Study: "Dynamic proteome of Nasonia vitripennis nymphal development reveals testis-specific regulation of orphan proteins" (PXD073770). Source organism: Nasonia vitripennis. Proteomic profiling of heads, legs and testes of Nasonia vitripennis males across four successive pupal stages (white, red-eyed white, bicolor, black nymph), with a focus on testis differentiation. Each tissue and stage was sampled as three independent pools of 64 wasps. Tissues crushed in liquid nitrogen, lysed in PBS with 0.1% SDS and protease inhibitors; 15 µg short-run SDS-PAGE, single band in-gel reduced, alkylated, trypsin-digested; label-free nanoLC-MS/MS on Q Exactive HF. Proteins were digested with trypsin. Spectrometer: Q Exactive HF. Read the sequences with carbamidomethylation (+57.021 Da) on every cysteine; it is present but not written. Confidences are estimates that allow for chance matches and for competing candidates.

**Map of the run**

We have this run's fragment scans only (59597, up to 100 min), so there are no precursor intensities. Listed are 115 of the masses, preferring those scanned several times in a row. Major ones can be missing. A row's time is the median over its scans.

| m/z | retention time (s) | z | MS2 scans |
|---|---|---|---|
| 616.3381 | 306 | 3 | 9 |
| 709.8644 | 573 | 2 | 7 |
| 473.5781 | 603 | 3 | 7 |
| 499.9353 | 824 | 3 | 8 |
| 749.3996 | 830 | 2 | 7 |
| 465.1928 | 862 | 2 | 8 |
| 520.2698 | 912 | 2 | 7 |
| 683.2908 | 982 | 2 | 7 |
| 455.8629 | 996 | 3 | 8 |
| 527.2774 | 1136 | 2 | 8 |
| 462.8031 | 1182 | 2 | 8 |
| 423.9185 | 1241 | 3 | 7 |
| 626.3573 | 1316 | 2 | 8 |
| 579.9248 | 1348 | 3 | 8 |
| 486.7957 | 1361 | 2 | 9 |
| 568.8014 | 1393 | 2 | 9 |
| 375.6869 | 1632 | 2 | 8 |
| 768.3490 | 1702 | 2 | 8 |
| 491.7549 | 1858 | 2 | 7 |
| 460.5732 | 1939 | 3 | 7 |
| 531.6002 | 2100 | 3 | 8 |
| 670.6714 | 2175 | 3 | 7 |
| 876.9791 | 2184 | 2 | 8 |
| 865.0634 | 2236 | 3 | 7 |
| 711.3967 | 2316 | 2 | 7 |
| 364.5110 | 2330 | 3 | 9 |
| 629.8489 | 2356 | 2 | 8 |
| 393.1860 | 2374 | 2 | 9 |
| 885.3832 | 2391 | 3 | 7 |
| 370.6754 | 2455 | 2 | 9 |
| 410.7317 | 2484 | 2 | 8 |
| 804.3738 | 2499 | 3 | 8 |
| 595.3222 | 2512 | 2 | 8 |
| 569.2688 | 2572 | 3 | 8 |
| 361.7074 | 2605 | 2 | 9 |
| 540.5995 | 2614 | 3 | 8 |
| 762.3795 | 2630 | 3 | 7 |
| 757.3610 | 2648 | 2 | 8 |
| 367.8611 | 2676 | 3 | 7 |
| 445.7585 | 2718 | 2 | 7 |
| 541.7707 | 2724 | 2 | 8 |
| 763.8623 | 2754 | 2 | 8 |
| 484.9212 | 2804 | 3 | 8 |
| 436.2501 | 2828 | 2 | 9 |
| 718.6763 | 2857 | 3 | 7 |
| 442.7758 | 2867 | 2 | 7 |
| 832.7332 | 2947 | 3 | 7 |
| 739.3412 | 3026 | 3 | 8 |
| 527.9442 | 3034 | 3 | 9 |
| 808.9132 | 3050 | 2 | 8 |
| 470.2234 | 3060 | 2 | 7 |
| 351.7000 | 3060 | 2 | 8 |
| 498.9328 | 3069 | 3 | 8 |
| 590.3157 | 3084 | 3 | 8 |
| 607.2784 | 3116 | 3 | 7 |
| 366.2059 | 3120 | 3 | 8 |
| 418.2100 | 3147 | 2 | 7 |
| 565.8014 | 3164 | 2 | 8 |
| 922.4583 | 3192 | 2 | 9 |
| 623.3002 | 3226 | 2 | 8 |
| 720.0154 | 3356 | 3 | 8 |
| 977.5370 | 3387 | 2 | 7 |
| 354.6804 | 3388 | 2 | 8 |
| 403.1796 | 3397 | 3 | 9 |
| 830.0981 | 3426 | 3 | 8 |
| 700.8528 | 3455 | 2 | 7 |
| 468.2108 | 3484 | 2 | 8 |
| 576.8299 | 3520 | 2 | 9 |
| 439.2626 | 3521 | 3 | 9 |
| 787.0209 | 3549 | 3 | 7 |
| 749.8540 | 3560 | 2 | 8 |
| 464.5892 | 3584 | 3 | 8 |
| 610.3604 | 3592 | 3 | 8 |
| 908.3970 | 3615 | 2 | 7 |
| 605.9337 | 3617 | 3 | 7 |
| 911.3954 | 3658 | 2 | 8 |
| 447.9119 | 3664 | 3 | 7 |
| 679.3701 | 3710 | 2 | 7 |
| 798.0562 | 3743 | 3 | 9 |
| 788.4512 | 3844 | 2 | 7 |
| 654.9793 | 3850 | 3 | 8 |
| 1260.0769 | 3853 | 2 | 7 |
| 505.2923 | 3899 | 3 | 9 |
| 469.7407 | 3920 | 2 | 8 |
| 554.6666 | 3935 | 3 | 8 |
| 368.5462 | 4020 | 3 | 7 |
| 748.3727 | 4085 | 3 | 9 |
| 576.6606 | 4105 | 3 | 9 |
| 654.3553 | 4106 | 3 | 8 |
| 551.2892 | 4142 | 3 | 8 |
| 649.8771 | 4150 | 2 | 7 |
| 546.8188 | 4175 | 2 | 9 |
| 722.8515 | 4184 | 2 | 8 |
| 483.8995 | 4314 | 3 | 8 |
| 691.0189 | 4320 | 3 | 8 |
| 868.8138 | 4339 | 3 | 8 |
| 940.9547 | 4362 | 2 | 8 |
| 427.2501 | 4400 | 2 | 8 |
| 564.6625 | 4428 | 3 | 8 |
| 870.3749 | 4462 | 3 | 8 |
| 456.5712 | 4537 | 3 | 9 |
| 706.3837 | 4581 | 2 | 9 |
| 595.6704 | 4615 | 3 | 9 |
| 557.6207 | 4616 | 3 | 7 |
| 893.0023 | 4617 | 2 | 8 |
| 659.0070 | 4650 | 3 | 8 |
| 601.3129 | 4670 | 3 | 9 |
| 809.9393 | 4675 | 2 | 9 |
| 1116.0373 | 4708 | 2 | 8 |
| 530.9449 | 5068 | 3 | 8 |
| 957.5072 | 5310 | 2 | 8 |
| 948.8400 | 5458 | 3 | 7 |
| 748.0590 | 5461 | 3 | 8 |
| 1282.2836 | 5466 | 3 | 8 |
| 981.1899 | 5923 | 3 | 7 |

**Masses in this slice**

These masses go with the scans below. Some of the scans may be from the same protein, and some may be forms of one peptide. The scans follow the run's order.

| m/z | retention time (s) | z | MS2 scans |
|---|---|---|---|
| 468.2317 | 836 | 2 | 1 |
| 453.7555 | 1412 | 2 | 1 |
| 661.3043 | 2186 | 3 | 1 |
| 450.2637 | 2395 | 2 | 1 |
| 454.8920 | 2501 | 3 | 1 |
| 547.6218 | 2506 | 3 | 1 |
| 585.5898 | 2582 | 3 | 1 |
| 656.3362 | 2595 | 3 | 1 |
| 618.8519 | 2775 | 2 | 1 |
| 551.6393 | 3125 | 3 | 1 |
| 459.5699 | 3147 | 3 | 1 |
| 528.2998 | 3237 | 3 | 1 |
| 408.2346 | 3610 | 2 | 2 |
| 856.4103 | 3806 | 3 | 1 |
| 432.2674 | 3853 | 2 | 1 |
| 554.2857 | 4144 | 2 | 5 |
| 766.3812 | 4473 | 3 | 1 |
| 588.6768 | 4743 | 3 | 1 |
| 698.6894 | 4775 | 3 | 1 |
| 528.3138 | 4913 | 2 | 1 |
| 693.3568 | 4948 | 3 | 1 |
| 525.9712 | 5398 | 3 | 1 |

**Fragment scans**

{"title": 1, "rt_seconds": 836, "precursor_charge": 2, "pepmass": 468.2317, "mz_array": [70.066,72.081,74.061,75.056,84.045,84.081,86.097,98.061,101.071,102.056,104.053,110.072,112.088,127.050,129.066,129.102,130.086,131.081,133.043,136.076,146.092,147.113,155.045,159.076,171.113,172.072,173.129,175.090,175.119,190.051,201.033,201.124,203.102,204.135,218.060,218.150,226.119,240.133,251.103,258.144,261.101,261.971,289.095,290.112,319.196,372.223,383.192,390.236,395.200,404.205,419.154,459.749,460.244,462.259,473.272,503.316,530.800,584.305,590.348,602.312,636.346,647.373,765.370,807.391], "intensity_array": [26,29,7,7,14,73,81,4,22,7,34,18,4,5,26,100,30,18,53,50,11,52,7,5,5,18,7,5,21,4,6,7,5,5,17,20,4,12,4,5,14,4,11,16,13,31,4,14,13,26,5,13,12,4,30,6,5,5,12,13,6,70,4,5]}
Suggested sequence: AGCGSLATAK (prob. 90%)
Source protein: beta-mannosidase (A0A7M7QD52)
Peak labels: 129.10 y(1)-H2O | 86.10 L/I immonium | 84.08 K-NH3 immonium | 647.37 y(7) | 133.04 C(cam) immonium | 147.11 y(1) | 372.22 y(4)-H2O | 130.09 y(1)-NH3 | 404.21 y(8)^2 | 129.07 b(2) | 101.07 a(2) | 218.15 y(2) | 390.24 y(4) | 261.10 a(3) | 319.20 y(3) | 395.20 y(8)-H2O^2 | 590.35 y(6) | 240.13 int GSL-H2O | 289.10 b(3) | 201.12 y(2)-NH3 | 74.06 T immonium | 503.32 y(5) | 258.14 int GSL | 807.39 y(8)

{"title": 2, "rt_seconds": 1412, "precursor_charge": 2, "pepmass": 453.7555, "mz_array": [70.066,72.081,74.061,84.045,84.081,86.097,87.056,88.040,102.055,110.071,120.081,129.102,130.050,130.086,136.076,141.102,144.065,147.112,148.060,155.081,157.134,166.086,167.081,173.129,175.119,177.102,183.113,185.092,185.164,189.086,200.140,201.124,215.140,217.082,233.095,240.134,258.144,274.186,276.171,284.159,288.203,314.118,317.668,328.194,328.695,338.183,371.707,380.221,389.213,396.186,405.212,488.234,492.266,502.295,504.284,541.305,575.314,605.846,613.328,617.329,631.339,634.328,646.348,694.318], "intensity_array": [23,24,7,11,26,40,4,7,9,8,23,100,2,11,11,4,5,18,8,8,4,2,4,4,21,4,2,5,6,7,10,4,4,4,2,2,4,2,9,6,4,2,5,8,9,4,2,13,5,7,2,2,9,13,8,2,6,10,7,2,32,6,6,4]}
Suggested sequence: KFEQLNK (prob. 60%) / FKELVDR (prob. 20%)
The fragments do not clearly separate these candidates.
Source protein: Lebercilin domain-containing protein (100122077, A0A7M7H7R8), if the peptide is right
Peak labels, taking the likeliest candidate: 129.10 y(1)-H2O | 86.10 L/I immonium | 631.34 y(5) | 84.08 K-NH3 immonium | 120.08 F immonium | 147.11 y(1) | 502.30 y(4) | 84.05 E-H2O immonium | 130.09 y(1)-NH3 | 102.06 E immonium | 276.17 b(2) | 613.33 y(5)-H2O | 646.35 b(5) | 87.06 N immonium | 405.21 b(3)

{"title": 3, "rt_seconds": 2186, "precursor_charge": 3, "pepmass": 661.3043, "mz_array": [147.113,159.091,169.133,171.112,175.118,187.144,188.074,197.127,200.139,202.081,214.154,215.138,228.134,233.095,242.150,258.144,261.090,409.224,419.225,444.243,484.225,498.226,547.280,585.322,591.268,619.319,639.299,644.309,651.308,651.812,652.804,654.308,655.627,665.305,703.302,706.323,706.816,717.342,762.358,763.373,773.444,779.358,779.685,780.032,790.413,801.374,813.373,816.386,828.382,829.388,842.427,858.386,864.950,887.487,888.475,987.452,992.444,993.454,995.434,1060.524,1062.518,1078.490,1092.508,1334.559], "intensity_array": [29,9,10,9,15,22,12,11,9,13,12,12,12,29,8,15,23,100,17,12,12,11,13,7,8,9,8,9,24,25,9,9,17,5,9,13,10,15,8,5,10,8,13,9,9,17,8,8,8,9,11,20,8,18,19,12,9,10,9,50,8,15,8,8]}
Suggested sequence: ARVECQNHWFTYNEK (prob. 90%)
Source protein: Proteasome subunit alpha type (100114609, A0A7M7QGY6)
Peak labels: 147.11 y(1) | 858.39 b(7) | 655.63 p-NH3^3 | 801.37 y(6) | 258.14 y(2)-H2O | 706.32 b(11)-H2O^2 | 987.45 y(7) | 498.23 b(8)^2 | 706.82 b(11)-NH3^2 | 654.31 y(5) | 995.43 b(8) | 159.09 W immonium | 591.27 b(9)^2
Probable second peptide in the scan: MEGDDIIQSGQK (2+, m/z 660.81): 261.09 b(2) | 419.23 y(4) | 547.28 y(5) | 773.44 y(7) | 888.48 y(8) | 1060.52 y(10)

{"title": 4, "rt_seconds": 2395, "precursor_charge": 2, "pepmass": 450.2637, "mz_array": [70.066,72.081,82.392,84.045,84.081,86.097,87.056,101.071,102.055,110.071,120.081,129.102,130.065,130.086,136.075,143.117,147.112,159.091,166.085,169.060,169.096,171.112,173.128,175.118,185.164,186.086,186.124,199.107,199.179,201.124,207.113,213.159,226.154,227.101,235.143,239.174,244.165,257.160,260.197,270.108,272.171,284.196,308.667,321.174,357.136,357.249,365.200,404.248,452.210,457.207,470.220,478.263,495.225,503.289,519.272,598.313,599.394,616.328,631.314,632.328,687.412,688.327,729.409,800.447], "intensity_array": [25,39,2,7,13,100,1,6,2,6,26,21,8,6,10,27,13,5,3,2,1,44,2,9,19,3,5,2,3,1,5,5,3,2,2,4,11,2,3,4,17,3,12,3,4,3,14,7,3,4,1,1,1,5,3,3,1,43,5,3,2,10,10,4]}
Suggested sequence: VALPDGSIK (prob. 99%)
Source protein: beta-mannosidase (A0A7M7QD52)
Peak labels: 86.10 L/I immonium | 171.11 b(2) | 616.33 y(6) | 72.08 V immonium | 143.12 a(2) | 70.07 P immonium | 129.10 y(1)-H2O | 84.08 K-NH3 immonium | 147.11 y(1) | 308.67 y(6)^2 | 729.41 y(7) | 404.25 y(4) | 130.09 y(1)-NH3 | 800.45 y(8) | 270.11 int PDG | 519.27 y(5) | 598.31 y(6)-H2O | 284.20 b(3) | 260.20 y(2) | 173.13 int SI-CO | 201.12 int SI | 470.22 int PDGSI | 478.26 b(5)-H2O

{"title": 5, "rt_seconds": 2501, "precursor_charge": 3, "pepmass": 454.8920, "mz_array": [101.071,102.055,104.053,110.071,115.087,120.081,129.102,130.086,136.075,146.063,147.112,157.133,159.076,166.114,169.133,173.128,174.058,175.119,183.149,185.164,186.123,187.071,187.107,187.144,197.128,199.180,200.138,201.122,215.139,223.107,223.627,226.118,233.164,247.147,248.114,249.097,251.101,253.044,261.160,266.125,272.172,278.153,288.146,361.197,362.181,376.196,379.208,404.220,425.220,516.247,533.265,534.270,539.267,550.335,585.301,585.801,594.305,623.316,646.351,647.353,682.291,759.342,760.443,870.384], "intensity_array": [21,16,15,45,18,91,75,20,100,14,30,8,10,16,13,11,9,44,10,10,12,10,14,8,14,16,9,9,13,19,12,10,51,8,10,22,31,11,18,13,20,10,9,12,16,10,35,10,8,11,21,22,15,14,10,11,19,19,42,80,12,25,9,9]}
Suggested sequence: QHLPQGYNFMK (prob. 99%)
Source protein: beta-mannosidase (A0A7M7QD52)
Peak labels: 136.08 Y immonium | 120.08 F immonium | 129.10 y(1)-H2O | 110.07 H immonium | 379.21 b(3) | 147.11 y(1) | 759.34 y(6) | 249.10 b(2)-NH3 | 101.07 a(1) | 130.09 y(1)-NH3 | 362.18 b(3)-NH3 | 539.27 y(4) | 104.05 M immonium | 266.13 b(2) | 361.20 b(3)-H2O | 248.11 b(2)-H2O | 278.15 y(2) | 870.38 y(7)-NH3 | 425.22 y(3)

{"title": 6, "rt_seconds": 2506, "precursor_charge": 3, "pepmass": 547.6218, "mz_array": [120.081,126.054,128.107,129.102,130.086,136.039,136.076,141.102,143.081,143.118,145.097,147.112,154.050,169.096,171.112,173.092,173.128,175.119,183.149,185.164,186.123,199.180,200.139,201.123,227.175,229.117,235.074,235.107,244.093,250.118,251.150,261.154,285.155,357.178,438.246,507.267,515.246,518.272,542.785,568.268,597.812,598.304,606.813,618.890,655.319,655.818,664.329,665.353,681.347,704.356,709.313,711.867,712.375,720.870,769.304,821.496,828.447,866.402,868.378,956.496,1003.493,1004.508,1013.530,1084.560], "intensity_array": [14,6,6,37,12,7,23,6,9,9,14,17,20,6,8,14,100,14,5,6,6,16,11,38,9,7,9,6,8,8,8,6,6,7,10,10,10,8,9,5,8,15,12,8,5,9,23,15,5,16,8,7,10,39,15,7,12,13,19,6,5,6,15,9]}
Suggested sequence: SILDQAGQSFRPGHK (prob. 99%)
Source protein: poly(A)-specific ribonuclease (A0A7M7T6E7)
Peak labels: 173.13 a(2) | 720.87 y(13)^2 | 201.12 b(2) | 129.10 y(1)-H2O | 664.33 y(12)^2 | 147.11 y(1) | 199.18 int IL-CO | 1013.53 y(9) | 598.30 y(11)-NH3^2 | 120.08 F immonium | 130.09 y(1)-NH3 | 828.45 y(7) | 606.81 y(11)^2 | 507.27 y(9)^2 | 712.38 y(13)-H2O^2 isotope | 438.25 y(4) | 227.18 int IL | 655.82 y(12)-NH3^2 | 542.79 y(10)^2 | 1084.56 y(10) | 244.09 int DQ | 597.81 y(11)-H2O^2 | 357.18 int LDQ | 229.12 int LD | 711.87 y(13)-H2O^2 | 956.50 y(8) | 235.11 int SF | 655.32 y(12)-H2O^2

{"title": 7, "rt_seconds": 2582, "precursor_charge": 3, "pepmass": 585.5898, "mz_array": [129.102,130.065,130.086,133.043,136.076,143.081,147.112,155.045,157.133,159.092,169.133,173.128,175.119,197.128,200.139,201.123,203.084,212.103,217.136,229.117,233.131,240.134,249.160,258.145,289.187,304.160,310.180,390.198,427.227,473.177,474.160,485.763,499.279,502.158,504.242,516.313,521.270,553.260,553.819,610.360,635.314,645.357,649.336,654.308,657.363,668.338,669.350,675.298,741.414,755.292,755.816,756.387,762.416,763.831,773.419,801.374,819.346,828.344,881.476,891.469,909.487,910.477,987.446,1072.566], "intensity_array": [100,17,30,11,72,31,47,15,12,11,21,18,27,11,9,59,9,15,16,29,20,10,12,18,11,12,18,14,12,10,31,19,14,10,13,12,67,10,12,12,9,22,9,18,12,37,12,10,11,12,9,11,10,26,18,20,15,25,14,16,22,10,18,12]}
Against scan 3, this peptide measures about 227.14 Da lighter. Shared peaks include that scan's y(1), y(5), y(6) and y(7).
Suggested sequence: VECQNHWFTYNEK (prob. 99%)
Source protein: Proteasome subunit alpha type (100114609, A0A7M7QGY6)
Peak labels: 129.10 y(1)-H2O | 136.08 Y immonium | 201.12 a(2) | 147.11 y(1) | 130.09 y(1)-NH3 | 229.12 b(2) | 763.83 y(11)^2 | 828.34 y(12)^2 | 801.37 y(6) | 987.45 y(7) | 654.31 y(5) | 258.15 y(2)-H2O | 819.35 y(12)-H2O^2 | 390.20 y(3) | 133.04 C(cam) immonium | 159.09 W immonium | 553.26 y(4) | 675.30 y(10)-NH3^2

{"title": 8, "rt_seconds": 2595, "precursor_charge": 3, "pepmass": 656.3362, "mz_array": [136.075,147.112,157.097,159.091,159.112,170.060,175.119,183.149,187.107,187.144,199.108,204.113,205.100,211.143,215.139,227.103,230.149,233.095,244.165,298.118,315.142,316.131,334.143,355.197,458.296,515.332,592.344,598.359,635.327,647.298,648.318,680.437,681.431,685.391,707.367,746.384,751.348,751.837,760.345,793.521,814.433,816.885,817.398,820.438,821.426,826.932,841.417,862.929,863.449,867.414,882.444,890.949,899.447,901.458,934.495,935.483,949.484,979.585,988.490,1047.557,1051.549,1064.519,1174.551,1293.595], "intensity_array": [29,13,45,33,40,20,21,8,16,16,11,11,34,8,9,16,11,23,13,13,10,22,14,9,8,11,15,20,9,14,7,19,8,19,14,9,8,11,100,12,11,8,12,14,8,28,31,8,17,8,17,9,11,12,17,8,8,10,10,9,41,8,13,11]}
Suggested sequence: WQADSVTKPLPSPSPNSR (prob. 90%)
Source protein: Peroxidase (A0A7M7GCJ2)
Peak labels: 1051.55 y(10) | 159.09 W immonium | 841.42 y(8) | 826.93 y(16)^2 | 175.12 y(1) | 882.44 y(17)-NH3^2 | 298.12 b(2)-NH3 | 315.14 b(2) | 890.95 y(17)^2
Probable second peptide in the scan: TMTLPENDDELDSTTKR (3+, m/z 655.97): 233.10 b(2) | 334.14 b(3) | 592.34 y(5) | 707.37 y(6) | 1064.52 y(9) | 1293.60 y(11)

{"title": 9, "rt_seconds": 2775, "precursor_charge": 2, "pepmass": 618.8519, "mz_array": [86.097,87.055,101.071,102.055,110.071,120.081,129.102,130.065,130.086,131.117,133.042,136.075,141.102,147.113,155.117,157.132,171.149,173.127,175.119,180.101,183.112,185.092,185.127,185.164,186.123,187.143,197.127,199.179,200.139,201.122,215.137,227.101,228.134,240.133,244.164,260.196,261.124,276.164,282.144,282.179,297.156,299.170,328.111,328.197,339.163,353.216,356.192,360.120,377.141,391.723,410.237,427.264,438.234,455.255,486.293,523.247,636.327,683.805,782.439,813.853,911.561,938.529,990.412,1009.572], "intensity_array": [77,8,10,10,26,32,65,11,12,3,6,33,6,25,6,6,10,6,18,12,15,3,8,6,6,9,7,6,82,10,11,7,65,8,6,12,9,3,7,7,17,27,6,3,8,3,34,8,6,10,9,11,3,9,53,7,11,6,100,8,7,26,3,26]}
Suggested sequence: NINLENVVPPK (prob. 35%)
Source protein: Small subunit processome component 20 homolog (100122027, A0A7M7G672), if the peptide is right
Peak labels: 782.44 y(7) | 200.14 a(2) | 86.10 L/I immonium | 129.10 y(1)-H2O | 228.13 b(2) | 1009.57 y(9) | 147.11 y(1) | 130.09 y(1)-NH3 | 102.06 E immonium | 391.72 y(7)^2 | 410.24 int NVVP | 87.06 a(1) | 244.16 y(2) | 438.23 b(4)-NH3

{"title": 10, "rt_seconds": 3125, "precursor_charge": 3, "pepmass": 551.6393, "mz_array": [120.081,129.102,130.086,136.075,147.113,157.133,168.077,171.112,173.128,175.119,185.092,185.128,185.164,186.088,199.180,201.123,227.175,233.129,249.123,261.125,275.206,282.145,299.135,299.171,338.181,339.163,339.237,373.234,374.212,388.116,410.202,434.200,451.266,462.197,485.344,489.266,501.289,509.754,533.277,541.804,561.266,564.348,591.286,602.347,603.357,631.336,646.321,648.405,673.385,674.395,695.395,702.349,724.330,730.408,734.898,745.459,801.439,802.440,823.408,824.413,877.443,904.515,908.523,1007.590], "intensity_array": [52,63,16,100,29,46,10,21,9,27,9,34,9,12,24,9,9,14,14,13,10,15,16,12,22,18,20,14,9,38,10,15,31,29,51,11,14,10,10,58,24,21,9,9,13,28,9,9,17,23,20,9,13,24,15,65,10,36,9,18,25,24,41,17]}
Suggested sequence: IAPSNYVYPYPLKK (prob. 99%)
Source protein: beta-mannosidase (A0A7M7QD52)
Peak labels: 136.08 Y immonium | 745.46 y(6) | 129.10 y(1)-H2O | 485.34 y(4) | 157.13 a(2) | 908.52 y(7) | 185.13 b(2) | 147.11 y(1) | 462.20 int PSNY | 561.27 int PSNYV | 339.24 int PLK | 1007.59 y(8) | 130.09 y(1)-NH3 | 299.14 int PSN | 734.90 y(12)^2 | 373.23 y(6)^2 | 724.33 int PSNYVY | 275.21 y(2) | 646.32 b(6) | 648.41 y(5)

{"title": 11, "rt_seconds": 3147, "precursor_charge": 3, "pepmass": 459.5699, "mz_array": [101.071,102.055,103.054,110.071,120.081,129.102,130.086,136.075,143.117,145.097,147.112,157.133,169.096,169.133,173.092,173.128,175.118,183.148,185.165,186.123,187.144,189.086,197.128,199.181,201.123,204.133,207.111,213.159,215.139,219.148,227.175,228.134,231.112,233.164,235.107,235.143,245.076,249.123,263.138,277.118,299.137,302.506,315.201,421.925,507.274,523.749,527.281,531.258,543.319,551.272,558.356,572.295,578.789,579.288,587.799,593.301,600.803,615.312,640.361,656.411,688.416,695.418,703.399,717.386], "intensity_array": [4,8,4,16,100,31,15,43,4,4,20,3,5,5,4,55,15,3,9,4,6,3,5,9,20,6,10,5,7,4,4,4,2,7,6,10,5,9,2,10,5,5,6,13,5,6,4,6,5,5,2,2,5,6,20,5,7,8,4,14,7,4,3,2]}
Suggested sequence: FSENGFHLLQGK (prob. 99%)
Source protein: beta-mannosidase (A0A7M7QD52)
Peak labels: 120.08 F immonium | 129.10 y(1)-H2O | 147.11 y(1) | 110.07 H immonium | 130.09 y(1)-NH3 | 207.11 a(2) | 102.06 E immonium | 615.31 y(11)^2 | 235.11 b(2) | 204.13 y(2) | 507.27 y(9)^2 | 101.07 Q immonium | 695.42 y(6) | 186.12 y(2)-H2O | 558.36 y(5)

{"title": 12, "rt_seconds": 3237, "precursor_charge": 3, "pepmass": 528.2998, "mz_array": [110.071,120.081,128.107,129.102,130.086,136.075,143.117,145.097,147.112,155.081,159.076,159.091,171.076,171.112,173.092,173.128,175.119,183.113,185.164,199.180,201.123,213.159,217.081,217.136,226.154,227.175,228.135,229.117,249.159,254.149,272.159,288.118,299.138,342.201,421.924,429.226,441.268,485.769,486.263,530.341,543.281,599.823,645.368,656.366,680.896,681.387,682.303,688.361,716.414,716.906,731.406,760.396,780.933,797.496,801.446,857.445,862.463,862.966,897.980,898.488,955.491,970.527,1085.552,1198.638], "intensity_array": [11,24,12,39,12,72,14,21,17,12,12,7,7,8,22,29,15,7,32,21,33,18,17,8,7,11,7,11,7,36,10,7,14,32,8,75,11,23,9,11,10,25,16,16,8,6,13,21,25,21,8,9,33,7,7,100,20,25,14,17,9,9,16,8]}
Suggested sequence: ATVILDIPDDKVQR (prob. 99%)
Source protein: beta-mannosidase (A0A7M7QD52)
Peak labels: 857.45 y(7) | 429.23 y(7)^2 | 254.15 b(3)-H2O | 342.20 int ILD | 599.82 y(10)^2 | 485.77 y(8)^2 | 173.09 b(2) | 145.10 a(2) | 1085.55 y(9) | 645.37 y(5) | 656.37 y(11)^2 | 175.12 y(1) | 155.08 b(2)-H2O | 441.27 int VILD | 530.34 y(4) | 272.16 b(3) | 543.28 y(9)^2 | 760.40 y(6) | 970.53 y(8) | 1198.64 y(10)

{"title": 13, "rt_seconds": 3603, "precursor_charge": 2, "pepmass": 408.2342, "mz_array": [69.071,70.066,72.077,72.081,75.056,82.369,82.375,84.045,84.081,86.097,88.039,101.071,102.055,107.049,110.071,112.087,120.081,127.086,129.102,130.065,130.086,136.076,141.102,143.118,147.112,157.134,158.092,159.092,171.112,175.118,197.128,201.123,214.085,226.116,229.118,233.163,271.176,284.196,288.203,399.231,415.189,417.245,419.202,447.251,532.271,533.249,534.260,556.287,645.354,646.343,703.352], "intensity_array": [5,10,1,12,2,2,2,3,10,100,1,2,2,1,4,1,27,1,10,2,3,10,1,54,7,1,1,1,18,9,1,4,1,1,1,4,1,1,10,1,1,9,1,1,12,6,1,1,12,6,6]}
Suggested sequence: GILDEIR (prob. 99%)
Source protein: poly(A)-specific ribonuclease (A0A7M7T6E7)
Peak labels: 86.10 L/I immonium | 143.12 a(2) | 171.11 b(2) | 532.27 y(4) | 645.35 y(5) | 288.20 y(2) | 175.12 y(1) | 417.25 y(3) | 201.12 int LD-CO | 84.05 E-H2O immonium | 102.06 E immonium | 88.04 D immonium | 158.09 y(1)-NH3 | 229.12 int LD | 112.09 R-NH3 immonium | 284.20 b(3) | 271.18 y(2)-NH3

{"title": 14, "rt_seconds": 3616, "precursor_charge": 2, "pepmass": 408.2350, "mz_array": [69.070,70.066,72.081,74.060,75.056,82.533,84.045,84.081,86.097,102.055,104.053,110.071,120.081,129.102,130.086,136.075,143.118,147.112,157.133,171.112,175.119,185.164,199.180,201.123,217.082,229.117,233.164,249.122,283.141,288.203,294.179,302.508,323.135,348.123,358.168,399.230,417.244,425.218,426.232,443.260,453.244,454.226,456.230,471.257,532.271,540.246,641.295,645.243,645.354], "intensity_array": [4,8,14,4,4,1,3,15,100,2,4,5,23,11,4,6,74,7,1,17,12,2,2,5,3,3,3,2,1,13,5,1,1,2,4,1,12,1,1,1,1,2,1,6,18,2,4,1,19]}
The same precursor as scan 13 and at about the same time. The peaks in common include scan 13's b(2), y(1), y(2), y(3), y(4) and y(5).
Suggested sequence: GILDEIR (prob. 95%)
Source protein: poly(A)-specific ribonuclease (A0A7M7T6E7)
Peak labels: 86.10 L/I immonium | 143.12 a(2) | 645.35 y(5) | 532.27 y(4) | 171.11 b(2) | 288.20 y(2) | 417.24 y(3) | 175.12 y(1) | 201.12 int LD-CO | 229.12 int LD | 84.05 E-H2O immonium | 102.06 E immonium

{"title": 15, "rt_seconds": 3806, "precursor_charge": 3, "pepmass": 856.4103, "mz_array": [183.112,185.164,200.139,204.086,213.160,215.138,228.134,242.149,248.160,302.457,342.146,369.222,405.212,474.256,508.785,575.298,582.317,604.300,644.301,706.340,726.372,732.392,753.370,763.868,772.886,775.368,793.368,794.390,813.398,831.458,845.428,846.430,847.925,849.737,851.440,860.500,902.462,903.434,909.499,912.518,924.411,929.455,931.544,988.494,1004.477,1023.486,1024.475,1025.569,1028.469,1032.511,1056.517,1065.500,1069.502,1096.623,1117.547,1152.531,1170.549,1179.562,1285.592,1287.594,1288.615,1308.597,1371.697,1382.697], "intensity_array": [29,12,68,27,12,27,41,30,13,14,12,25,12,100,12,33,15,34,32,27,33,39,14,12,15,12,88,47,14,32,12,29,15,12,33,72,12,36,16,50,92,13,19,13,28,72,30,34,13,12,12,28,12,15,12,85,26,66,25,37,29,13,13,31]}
Suggested sequence: QVMEEKLNDTNIEVMSMTPETK (prob. 90%)
Source protein: Proteasome subunit alpha type (100114609, A0A7M7QGY6)
Peak labels: 474.26 y(4) | 924.41 y(8) | 793.37 y(7) | 1152.53 y(10) | 1023.49 y(9) | 200.14 a(2) | 228.13 b(2) | 903.43 y(16)-NH3^2 | 575.30 y(5) | 706.34 y(6) | 1170.55 y(20)^2 | 1285.59 b(11)-NH3 | 813.40 b(14)-H2O^2 | 248.16 y(2) | 1069.50 b(9)-H2O | 342.15 b(3)-NH3 | 775.37 y(7)-H2O | 763.87 b(13)-H2O^2

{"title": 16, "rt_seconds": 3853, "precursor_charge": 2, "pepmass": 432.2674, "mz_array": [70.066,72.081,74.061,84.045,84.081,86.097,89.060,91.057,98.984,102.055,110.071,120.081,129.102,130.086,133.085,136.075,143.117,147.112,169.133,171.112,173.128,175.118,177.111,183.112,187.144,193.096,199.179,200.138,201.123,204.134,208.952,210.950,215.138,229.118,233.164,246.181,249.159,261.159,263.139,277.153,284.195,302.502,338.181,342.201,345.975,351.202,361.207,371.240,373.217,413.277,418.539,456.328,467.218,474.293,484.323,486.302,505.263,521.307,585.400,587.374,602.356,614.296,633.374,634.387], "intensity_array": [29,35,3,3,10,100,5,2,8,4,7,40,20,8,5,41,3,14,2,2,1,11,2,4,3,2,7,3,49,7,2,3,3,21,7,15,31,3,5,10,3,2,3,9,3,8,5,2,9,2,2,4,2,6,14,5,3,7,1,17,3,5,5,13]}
Suggested sequence: LYLLDVK (prob. 99%)
Source protein: beta-mannosidase (A0A7M7QD52)
Peak labels: 86.10 L/I immonium | 136.08 Y immonium | 72.08 V immonium | 249.16 a(2) | 129.10 y(1)-H2O | 587.37 y(5) | 246.18 y(2) | 147.11 y(1) | 277.15 b(2) | 84.08 K-NH3 immonium | 130.09 y(1)-NH3 | 474.29 y(4) | 361.21 y(3) | 505.26 int YLLD
Probable second peptide in the scan: VEIGLFGK (2+, m/z 431.76): 204.13 y(2) | 229.12 b(2) | 342.20 b(3) | 351.20 y(3) | 521.31 y(5) | 634.39 y(6)

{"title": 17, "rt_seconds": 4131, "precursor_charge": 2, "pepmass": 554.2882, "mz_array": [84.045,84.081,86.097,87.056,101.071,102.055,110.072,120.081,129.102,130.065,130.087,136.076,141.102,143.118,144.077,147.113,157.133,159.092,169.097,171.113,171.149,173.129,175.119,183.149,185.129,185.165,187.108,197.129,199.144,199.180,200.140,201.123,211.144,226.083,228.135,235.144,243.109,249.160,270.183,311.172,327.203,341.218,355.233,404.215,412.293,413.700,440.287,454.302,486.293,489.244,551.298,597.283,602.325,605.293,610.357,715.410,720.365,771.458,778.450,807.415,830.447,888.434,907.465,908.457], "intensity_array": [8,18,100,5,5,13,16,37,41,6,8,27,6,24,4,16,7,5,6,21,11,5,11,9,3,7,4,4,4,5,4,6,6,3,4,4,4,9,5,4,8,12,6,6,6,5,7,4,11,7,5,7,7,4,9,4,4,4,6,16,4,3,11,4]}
Suggested sequence: GLEPLSMGFR picked at isotope +1 (prob. 35%)
Source protein: Peroxidase (A0A7M7GCJ2), if the peptide is right
Peak labels: 86.10 L/I immonium | 120.08 F immonium | 143.12 a(2) | 171.11 b(2) | 807.42 y(7) | 102.06 E immonium | 175.12 y(1) | 84.05 E-H2O immonium | 597.28 y(5) | 404.22 y(7)^2

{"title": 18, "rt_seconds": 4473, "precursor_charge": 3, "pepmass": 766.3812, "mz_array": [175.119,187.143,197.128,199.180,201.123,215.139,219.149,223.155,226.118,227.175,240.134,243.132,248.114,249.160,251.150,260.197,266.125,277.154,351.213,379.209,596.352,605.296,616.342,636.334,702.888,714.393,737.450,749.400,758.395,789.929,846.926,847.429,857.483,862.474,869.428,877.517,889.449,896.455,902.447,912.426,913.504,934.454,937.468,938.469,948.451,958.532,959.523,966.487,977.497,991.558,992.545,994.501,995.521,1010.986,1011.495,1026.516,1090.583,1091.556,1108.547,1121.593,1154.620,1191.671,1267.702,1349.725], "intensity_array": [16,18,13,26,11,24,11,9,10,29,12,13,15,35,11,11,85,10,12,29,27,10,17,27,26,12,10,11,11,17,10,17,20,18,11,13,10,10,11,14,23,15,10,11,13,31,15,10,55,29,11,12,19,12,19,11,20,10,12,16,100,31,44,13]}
Suggested sequence: LYDNVDDIDLYTGALSERPK (prob. 90%)
Source protein: Peroxidase (A0A7M7GCJ2)
Peak labels: 249.16 a(2) | 958.53 y(9) | 857.48 y(8) | 1011.50 y(18)^2 isotope | 616.34 y(5) | 847.43 y(15)^2 isotope | 1121.59 y(10) | 1349.73 y(12) | 1010.99 y(18)^2 | 605.30 b(5) | 846.93 y(15)^2 | 896.46 y(16)^2 | 277.15 b(2)
Probable second peptide in the scan: IITHPNFNGNTLDNDIM(+15.99)LIK (3+, m/z 767.06): 227.18 b(2) | 260.20 y(2) | 862.47 y(7) | 977.50 y(8) | 1090.58 y(9) | 1108.55 b(10)

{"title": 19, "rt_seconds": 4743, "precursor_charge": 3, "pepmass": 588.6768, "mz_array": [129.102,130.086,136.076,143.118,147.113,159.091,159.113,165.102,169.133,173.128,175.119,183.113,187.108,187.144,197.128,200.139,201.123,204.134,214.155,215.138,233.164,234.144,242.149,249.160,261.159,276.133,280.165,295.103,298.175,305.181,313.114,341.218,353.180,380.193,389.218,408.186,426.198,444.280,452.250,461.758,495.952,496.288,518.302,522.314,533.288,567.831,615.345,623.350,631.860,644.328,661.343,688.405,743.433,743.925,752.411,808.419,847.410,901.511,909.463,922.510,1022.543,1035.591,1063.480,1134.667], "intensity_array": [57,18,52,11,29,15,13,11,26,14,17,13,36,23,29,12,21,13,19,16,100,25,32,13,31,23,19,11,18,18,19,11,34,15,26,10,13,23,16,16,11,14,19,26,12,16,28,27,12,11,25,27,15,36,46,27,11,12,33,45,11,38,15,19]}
Suggested sequence: LFQLQVLGLHGNPLSK (prob. 99%)
Source protein: poly(A)-specific ribonuclease (A0A7M7T6E7)
Peak labels: 233.16 a(2) | 129.10 y(1)-H2O | 752.41 y(7) | 922.51 y(9) | 1035.59 y(10) | 743.93 y(14)-NH3^2 | 242.15 int QL | 261.16 b(2) | 147.11 y(1) | 615.35 y(6) | 623.35 y(12)-NH3^2 | 688.41 y(13)^2 | 389.22 b(3) | 234.14 y(2) | 444.28 y(4) | 276.13 int FQ | 201.12 int LS | 280.17 int PLS-H2O | 214.16 int QL-CO | 1134.67 y(11) | 518.30 y(10)^2 | 130.09 y(1)-NH3 | 298.18 int PLS | 461.76 y(9)^2 | 567.83 y(11)^2 | 743.43 y(14)-H2O^2 | 173.13 int LS-CO | 183.11 int LS-H2O | 631.86 y(12)^2 | 341.22 int LQV
Probable second peptide in the scan: EGGSIPVTLTFQEVTGK (3+, m/z 588.31): 204.13 y(2) | 305.18 y(3) | 533.29 y(5) | 808.42 y(7) | 909.46 y(8) | 1022.54 y(9)

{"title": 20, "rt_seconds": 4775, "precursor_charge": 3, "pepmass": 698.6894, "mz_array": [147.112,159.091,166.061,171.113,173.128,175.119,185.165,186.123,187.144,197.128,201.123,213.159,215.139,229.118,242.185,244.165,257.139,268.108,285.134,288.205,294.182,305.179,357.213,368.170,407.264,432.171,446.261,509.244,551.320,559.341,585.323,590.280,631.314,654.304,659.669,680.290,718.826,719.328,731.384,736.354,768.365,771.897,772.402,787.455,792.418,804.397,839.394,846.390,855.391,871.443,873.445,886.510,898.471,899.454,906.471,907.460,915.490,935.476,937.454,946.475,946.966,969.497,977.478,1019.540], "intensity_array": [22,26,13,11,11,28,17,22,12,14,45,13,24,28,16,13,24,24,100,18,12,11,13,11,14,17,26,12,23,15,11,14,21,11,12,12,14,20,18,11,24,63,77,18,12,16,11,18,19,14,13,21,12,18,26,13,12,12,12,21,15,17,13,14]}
Suggested sequence: FHM(+15.99)FTKEELQEVIKDIA (prob. 99%)
Source protein: Proteasome subunit alpha type (100114609, A0A7M7QGY6)
Peak labels: 285.13 b(2) | 446.26 y(4) | 768.37 b(12)^2 | 257.14 a(2) | 946.48 b(15)^2 | 719.33 b(11)^2 isotope | 787.46 y(7) | 432.17 b(3) | 559.34 y(5) | 718.83 b(11)^2 | 590.28 b(9)^2 | 357.21 int IKD | 898.47 y(8)-NH3 | 937.45 b(15)-H2O^2 | 680.29 b(5) | 654.30 b(10)^2 | 368.17 b(3)-CH4SO

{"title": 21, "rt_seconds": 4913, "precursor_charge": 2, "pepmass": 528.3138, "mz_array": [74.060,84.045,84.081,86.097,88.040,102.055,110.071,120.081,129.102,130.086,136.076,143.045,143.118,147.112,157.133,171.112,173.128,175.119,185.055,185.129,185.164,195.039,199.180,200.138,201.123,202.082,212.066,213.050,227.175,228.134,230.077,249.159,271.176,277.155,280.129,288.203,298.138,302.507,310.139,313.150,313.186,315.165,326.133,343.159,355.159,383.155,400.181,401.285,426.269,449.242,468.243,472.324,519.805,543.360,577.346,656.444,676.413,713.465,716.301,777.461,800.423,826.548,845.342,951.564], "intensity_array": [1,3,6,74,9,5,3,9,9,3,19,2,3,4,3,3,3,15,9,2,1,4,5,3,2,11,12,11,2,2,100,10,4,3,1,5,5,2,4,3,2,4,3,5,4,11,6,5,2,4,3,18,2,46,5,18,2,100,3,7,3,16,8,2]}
Suggested sequence: DNIGLAALLR (prob. 99%)
Source protein: poly(A)-specific ribonuclease (A0A7M7T6E7)
Peak labels: 230.08 b(2) | 713.47 y(7) | 86.10 L/I immonium | 543.36 y(5) | 472.32 y(4) | 656.44 y(6) | 826.55 y(8) | 175.12 y(1) | 212.07 b(2)-H2O | 202.08 a(2) | 213.05 b(2)-NH3 | 383.16 b(4)-NH3 | 88.04 a(1) | 400.18 b(4) | 199.18 int LL-CO | 343.16 b(3) | 401.29 y(3) | 288.20 y(2) | 315.17 a(3) | 271.18 y(2)-NH3 | 326.13 b(3)-NH3 | 200.14 int NI-CO | 171.11 int IG | 143.12 int IG-CO | 157.13 int LA-CO | 227.18 int LL | 185.13 int LA | 519.81 p-NH3^2 | 313.19 int GLAA | 228.13 int NI

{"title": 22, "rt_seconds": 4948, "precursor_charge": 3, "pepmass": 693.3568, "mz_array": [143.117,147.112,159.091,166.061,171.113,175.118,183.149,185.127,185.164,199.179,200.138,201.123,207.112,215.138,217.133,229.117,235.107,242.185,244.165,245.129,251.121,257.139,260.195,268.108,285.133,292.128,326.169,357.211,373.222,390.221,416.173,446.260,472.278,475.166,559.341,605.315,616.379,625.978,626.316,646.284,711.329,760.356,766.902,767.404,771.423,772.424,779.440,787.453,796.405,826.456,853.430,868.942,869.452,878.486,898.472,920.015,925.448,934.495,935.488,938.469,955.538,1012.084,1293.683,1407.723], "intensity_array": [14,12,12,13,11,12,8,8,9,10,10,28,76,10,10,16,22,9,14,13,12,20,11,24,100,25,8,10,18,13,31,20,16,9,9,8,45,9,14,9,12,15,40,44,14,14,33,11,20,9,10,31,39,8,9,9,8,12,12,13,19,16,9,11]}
Relative to scan 20, the neutral mass is about 16.00 Da lighter. The peaks in common include scan 20's b(2), y(4), y(5) and y(7). Shifted by that mass, divided by the ion's charge: scan 20's b(3) to 416.17, b(12)^2 to 760.36, b(15)^2 to 938.47.
Suggested sequence: FHMFTKEELQEVIKDIA (prob. 90%)
Source protein: Proteasome subunit alpha type (100114609, A0A7M7QGY6)
Peak labels: 285.13 b(2) | 416.17 b(3) | 257.14 a(2) | 446.26 y(4) | 760.36 b(12)^2 | 938.47 b(15)^2 | 787.45 y(7) | 357.21 int IKD | 646.28 b(5)-H2O | 559.34 y(5) | 898.47 y(8)-NH3 | 185.13 y(2)-H2O

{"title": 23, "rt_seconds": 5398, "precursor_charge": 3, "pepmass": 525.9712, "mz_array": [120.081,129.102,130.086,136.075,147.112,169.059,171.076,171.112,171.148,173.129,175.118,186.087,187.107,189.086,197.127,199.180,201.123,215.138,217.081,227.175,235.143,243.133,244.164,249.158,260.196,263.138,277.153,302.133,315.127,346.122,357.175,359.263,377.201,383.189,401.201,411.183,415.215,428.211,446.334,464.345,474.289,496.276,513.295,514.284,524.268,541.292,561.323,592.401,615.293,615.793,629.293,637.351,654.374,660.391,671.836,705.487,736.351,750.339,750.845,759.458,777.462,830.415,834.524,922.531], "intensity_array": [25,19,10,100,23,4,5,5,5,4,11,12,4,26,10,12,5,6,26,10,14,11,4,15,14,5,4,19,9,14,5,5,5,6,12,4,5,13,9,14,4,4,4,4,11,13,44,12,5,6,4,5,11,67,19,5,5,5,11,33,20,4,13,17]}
Suggested sequence: ANELLLYVVSDVLK (prob. 99%)
Source protein: beta-mannosidase (A0A7M7QD52)
Peak labels: 136.08 Y immonium | 660.39 y(6) | 561.32 y(5) | 759.46 y(7) | 147.11 y(1) | 129.10 y(1)-H2O | 302.13 int VSD | 922.53 y(8) | 249.16 int LY-CO | 235.14 int YV-CO | 260.20 y(2) | 428.21 b(4) | 541.29 b(5) | 199.18 int LL-CO | 186.09 b(2) | 401.20 int VVSD | 243.13 int EL | 654.37 b(6) | 524.27 b(5)-NH3 | 130.09 y(1)-NH3 | 227.18 int LL | 315.13 b(3) | 215.14 int EL-CO | 359.26 y(3) | 415.22 int SDVL | 637.35 b(6)-NH3 | 263.14 int YV | 357.18 int NEL | 474.29 y(4) | 187.11 int VS | 277.15 int LY | 411.18 b(4)-NH3 | 169.06 b(2)-NH3

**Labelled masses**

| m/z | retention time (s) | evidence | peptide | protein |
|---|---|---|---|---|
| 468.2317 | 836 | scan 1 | AGCGSLATAK | beta-mannosidase (A0A7M7QD52) |
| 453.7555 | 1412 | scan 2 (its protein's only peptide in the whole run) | KFEQLNK (uncertain) | Lebercilin domain-containing protein (A0A7M7H7R8), if the peptide is right (rests on one peptide) |
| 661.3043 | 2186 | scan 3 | ARVECQNHWFTYNEK | Proteasome subunit alpha type (A0A7M7QGY6) |
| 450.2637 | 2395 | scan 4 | VALPDGSIK | beta-mannosidase (A0A7M7QD52) |
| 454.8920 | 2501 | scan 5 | QHLPQGYNFMK | beta-mannosidase (A0A7M7QD52) |
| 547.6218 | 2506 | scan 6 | SILDQAGQSFRPGHK | poly(A)-specific ribonuclease (A0A7M7T6E7) |
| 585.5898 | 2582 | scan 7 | VECQNHWFTYNEK | Proteasome subunit alpha type (A0A7M7QGY6) |
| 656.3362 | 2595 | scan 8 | WQADSVTKPLPSPSPNSR | Peroxidase (A0A7M7GCJ2) |
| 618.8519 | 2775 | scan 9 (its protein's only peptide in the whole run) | NINLENVVPPK (only a guess) | Small subunit processome component 20 homolog (A0A7M7G672), if the peptide is right (rests on one peptide) |
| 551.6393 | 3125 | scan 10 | IAPSNYVYPYPLKK | beta-mannosidase (A0A7M7QD52) |
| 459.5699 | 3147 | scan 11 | FSENGFHLLQGK | beta-mannosidase (A0A7M7QD52) |
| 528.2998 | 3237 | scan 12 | ATVILDIPDDKVQR | beta-mannosidase (A0A7M7QD52) |
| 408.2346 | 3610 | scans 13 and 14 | GILDEIR | poly(A)-specific ribonuclease (A0A7M7T6E7) |
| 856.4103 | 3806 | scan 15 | QVMEEKLNDTNIEVMSMTPETK | Proteasome subunit alpha type (A0A7M7QGY6) |
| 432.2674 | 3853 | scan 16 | LYLLDVK | beta-mannosidase (A0A7M7QD52) |
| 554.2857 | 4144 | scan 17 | GLEPLSMGFR picked at isotope +1 (only a guess) | Peroxidase (A0A7M7GCJ2), if the peptide is right |
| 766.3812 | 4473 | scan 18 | LYDNVDDIDLYTGALSERPK | Peroxidase (A0A7M7GCJ2) |
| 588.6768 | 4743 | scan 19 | LFQLQVLGLHGNPLSK | poly(A)-specific ribonuclease (A0A7M7T6E7) |
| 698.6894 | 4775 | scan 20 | FHM(+15.99)FTKEELQEVIKDIA | Proteasome subunit alpha type (A0A7M7QGY6) |
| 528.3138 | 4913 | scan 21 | DNIGLAALLR | poly(A)-specific ribonuclease (A0A7M7T6E7) |
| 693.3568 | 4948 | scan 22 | FHMFTKEELQEVIKDIA | Proteasome subunit alpha type (A0A7M7QGY6) |
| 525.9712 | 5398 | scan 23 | ANELLLYVVSDVLK | beta-mannosidase (A0A7M7QD52) |

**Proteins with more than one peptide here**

- Scans 1, 4, 5, 10, 11, 12, 16 and 23: 8 peptides of beta-mannosidase (A0A7M7QD52). These scans cover residues 279-292, 303-309, 586-596, 701-714, 764-773, 790-812 and 854-865 of its 915 residues.
- Scans 3, 7, 15, 20 and 22: 4 peptides of Proteasome subunit alpha type (100114609, A0A7M7QGY6). These scans cover residues 92-106 and 204-242 of its 242 residues.
- Scans 6, 13, 14, 19 and 21: 4 peptides of poly(A)-specific ribonuclease (A0A7M7T6E7). These scans cover residues 133-148, 232-238, 333-342 and 393-407 of its 558 residues.
- Scans 8 and 18: 2 peptides of Peroxidase (A0A7M7GCJ2). These scans cover residues 126-143 and 668-687 of its 1421 residues. Scan 17 may belong here too.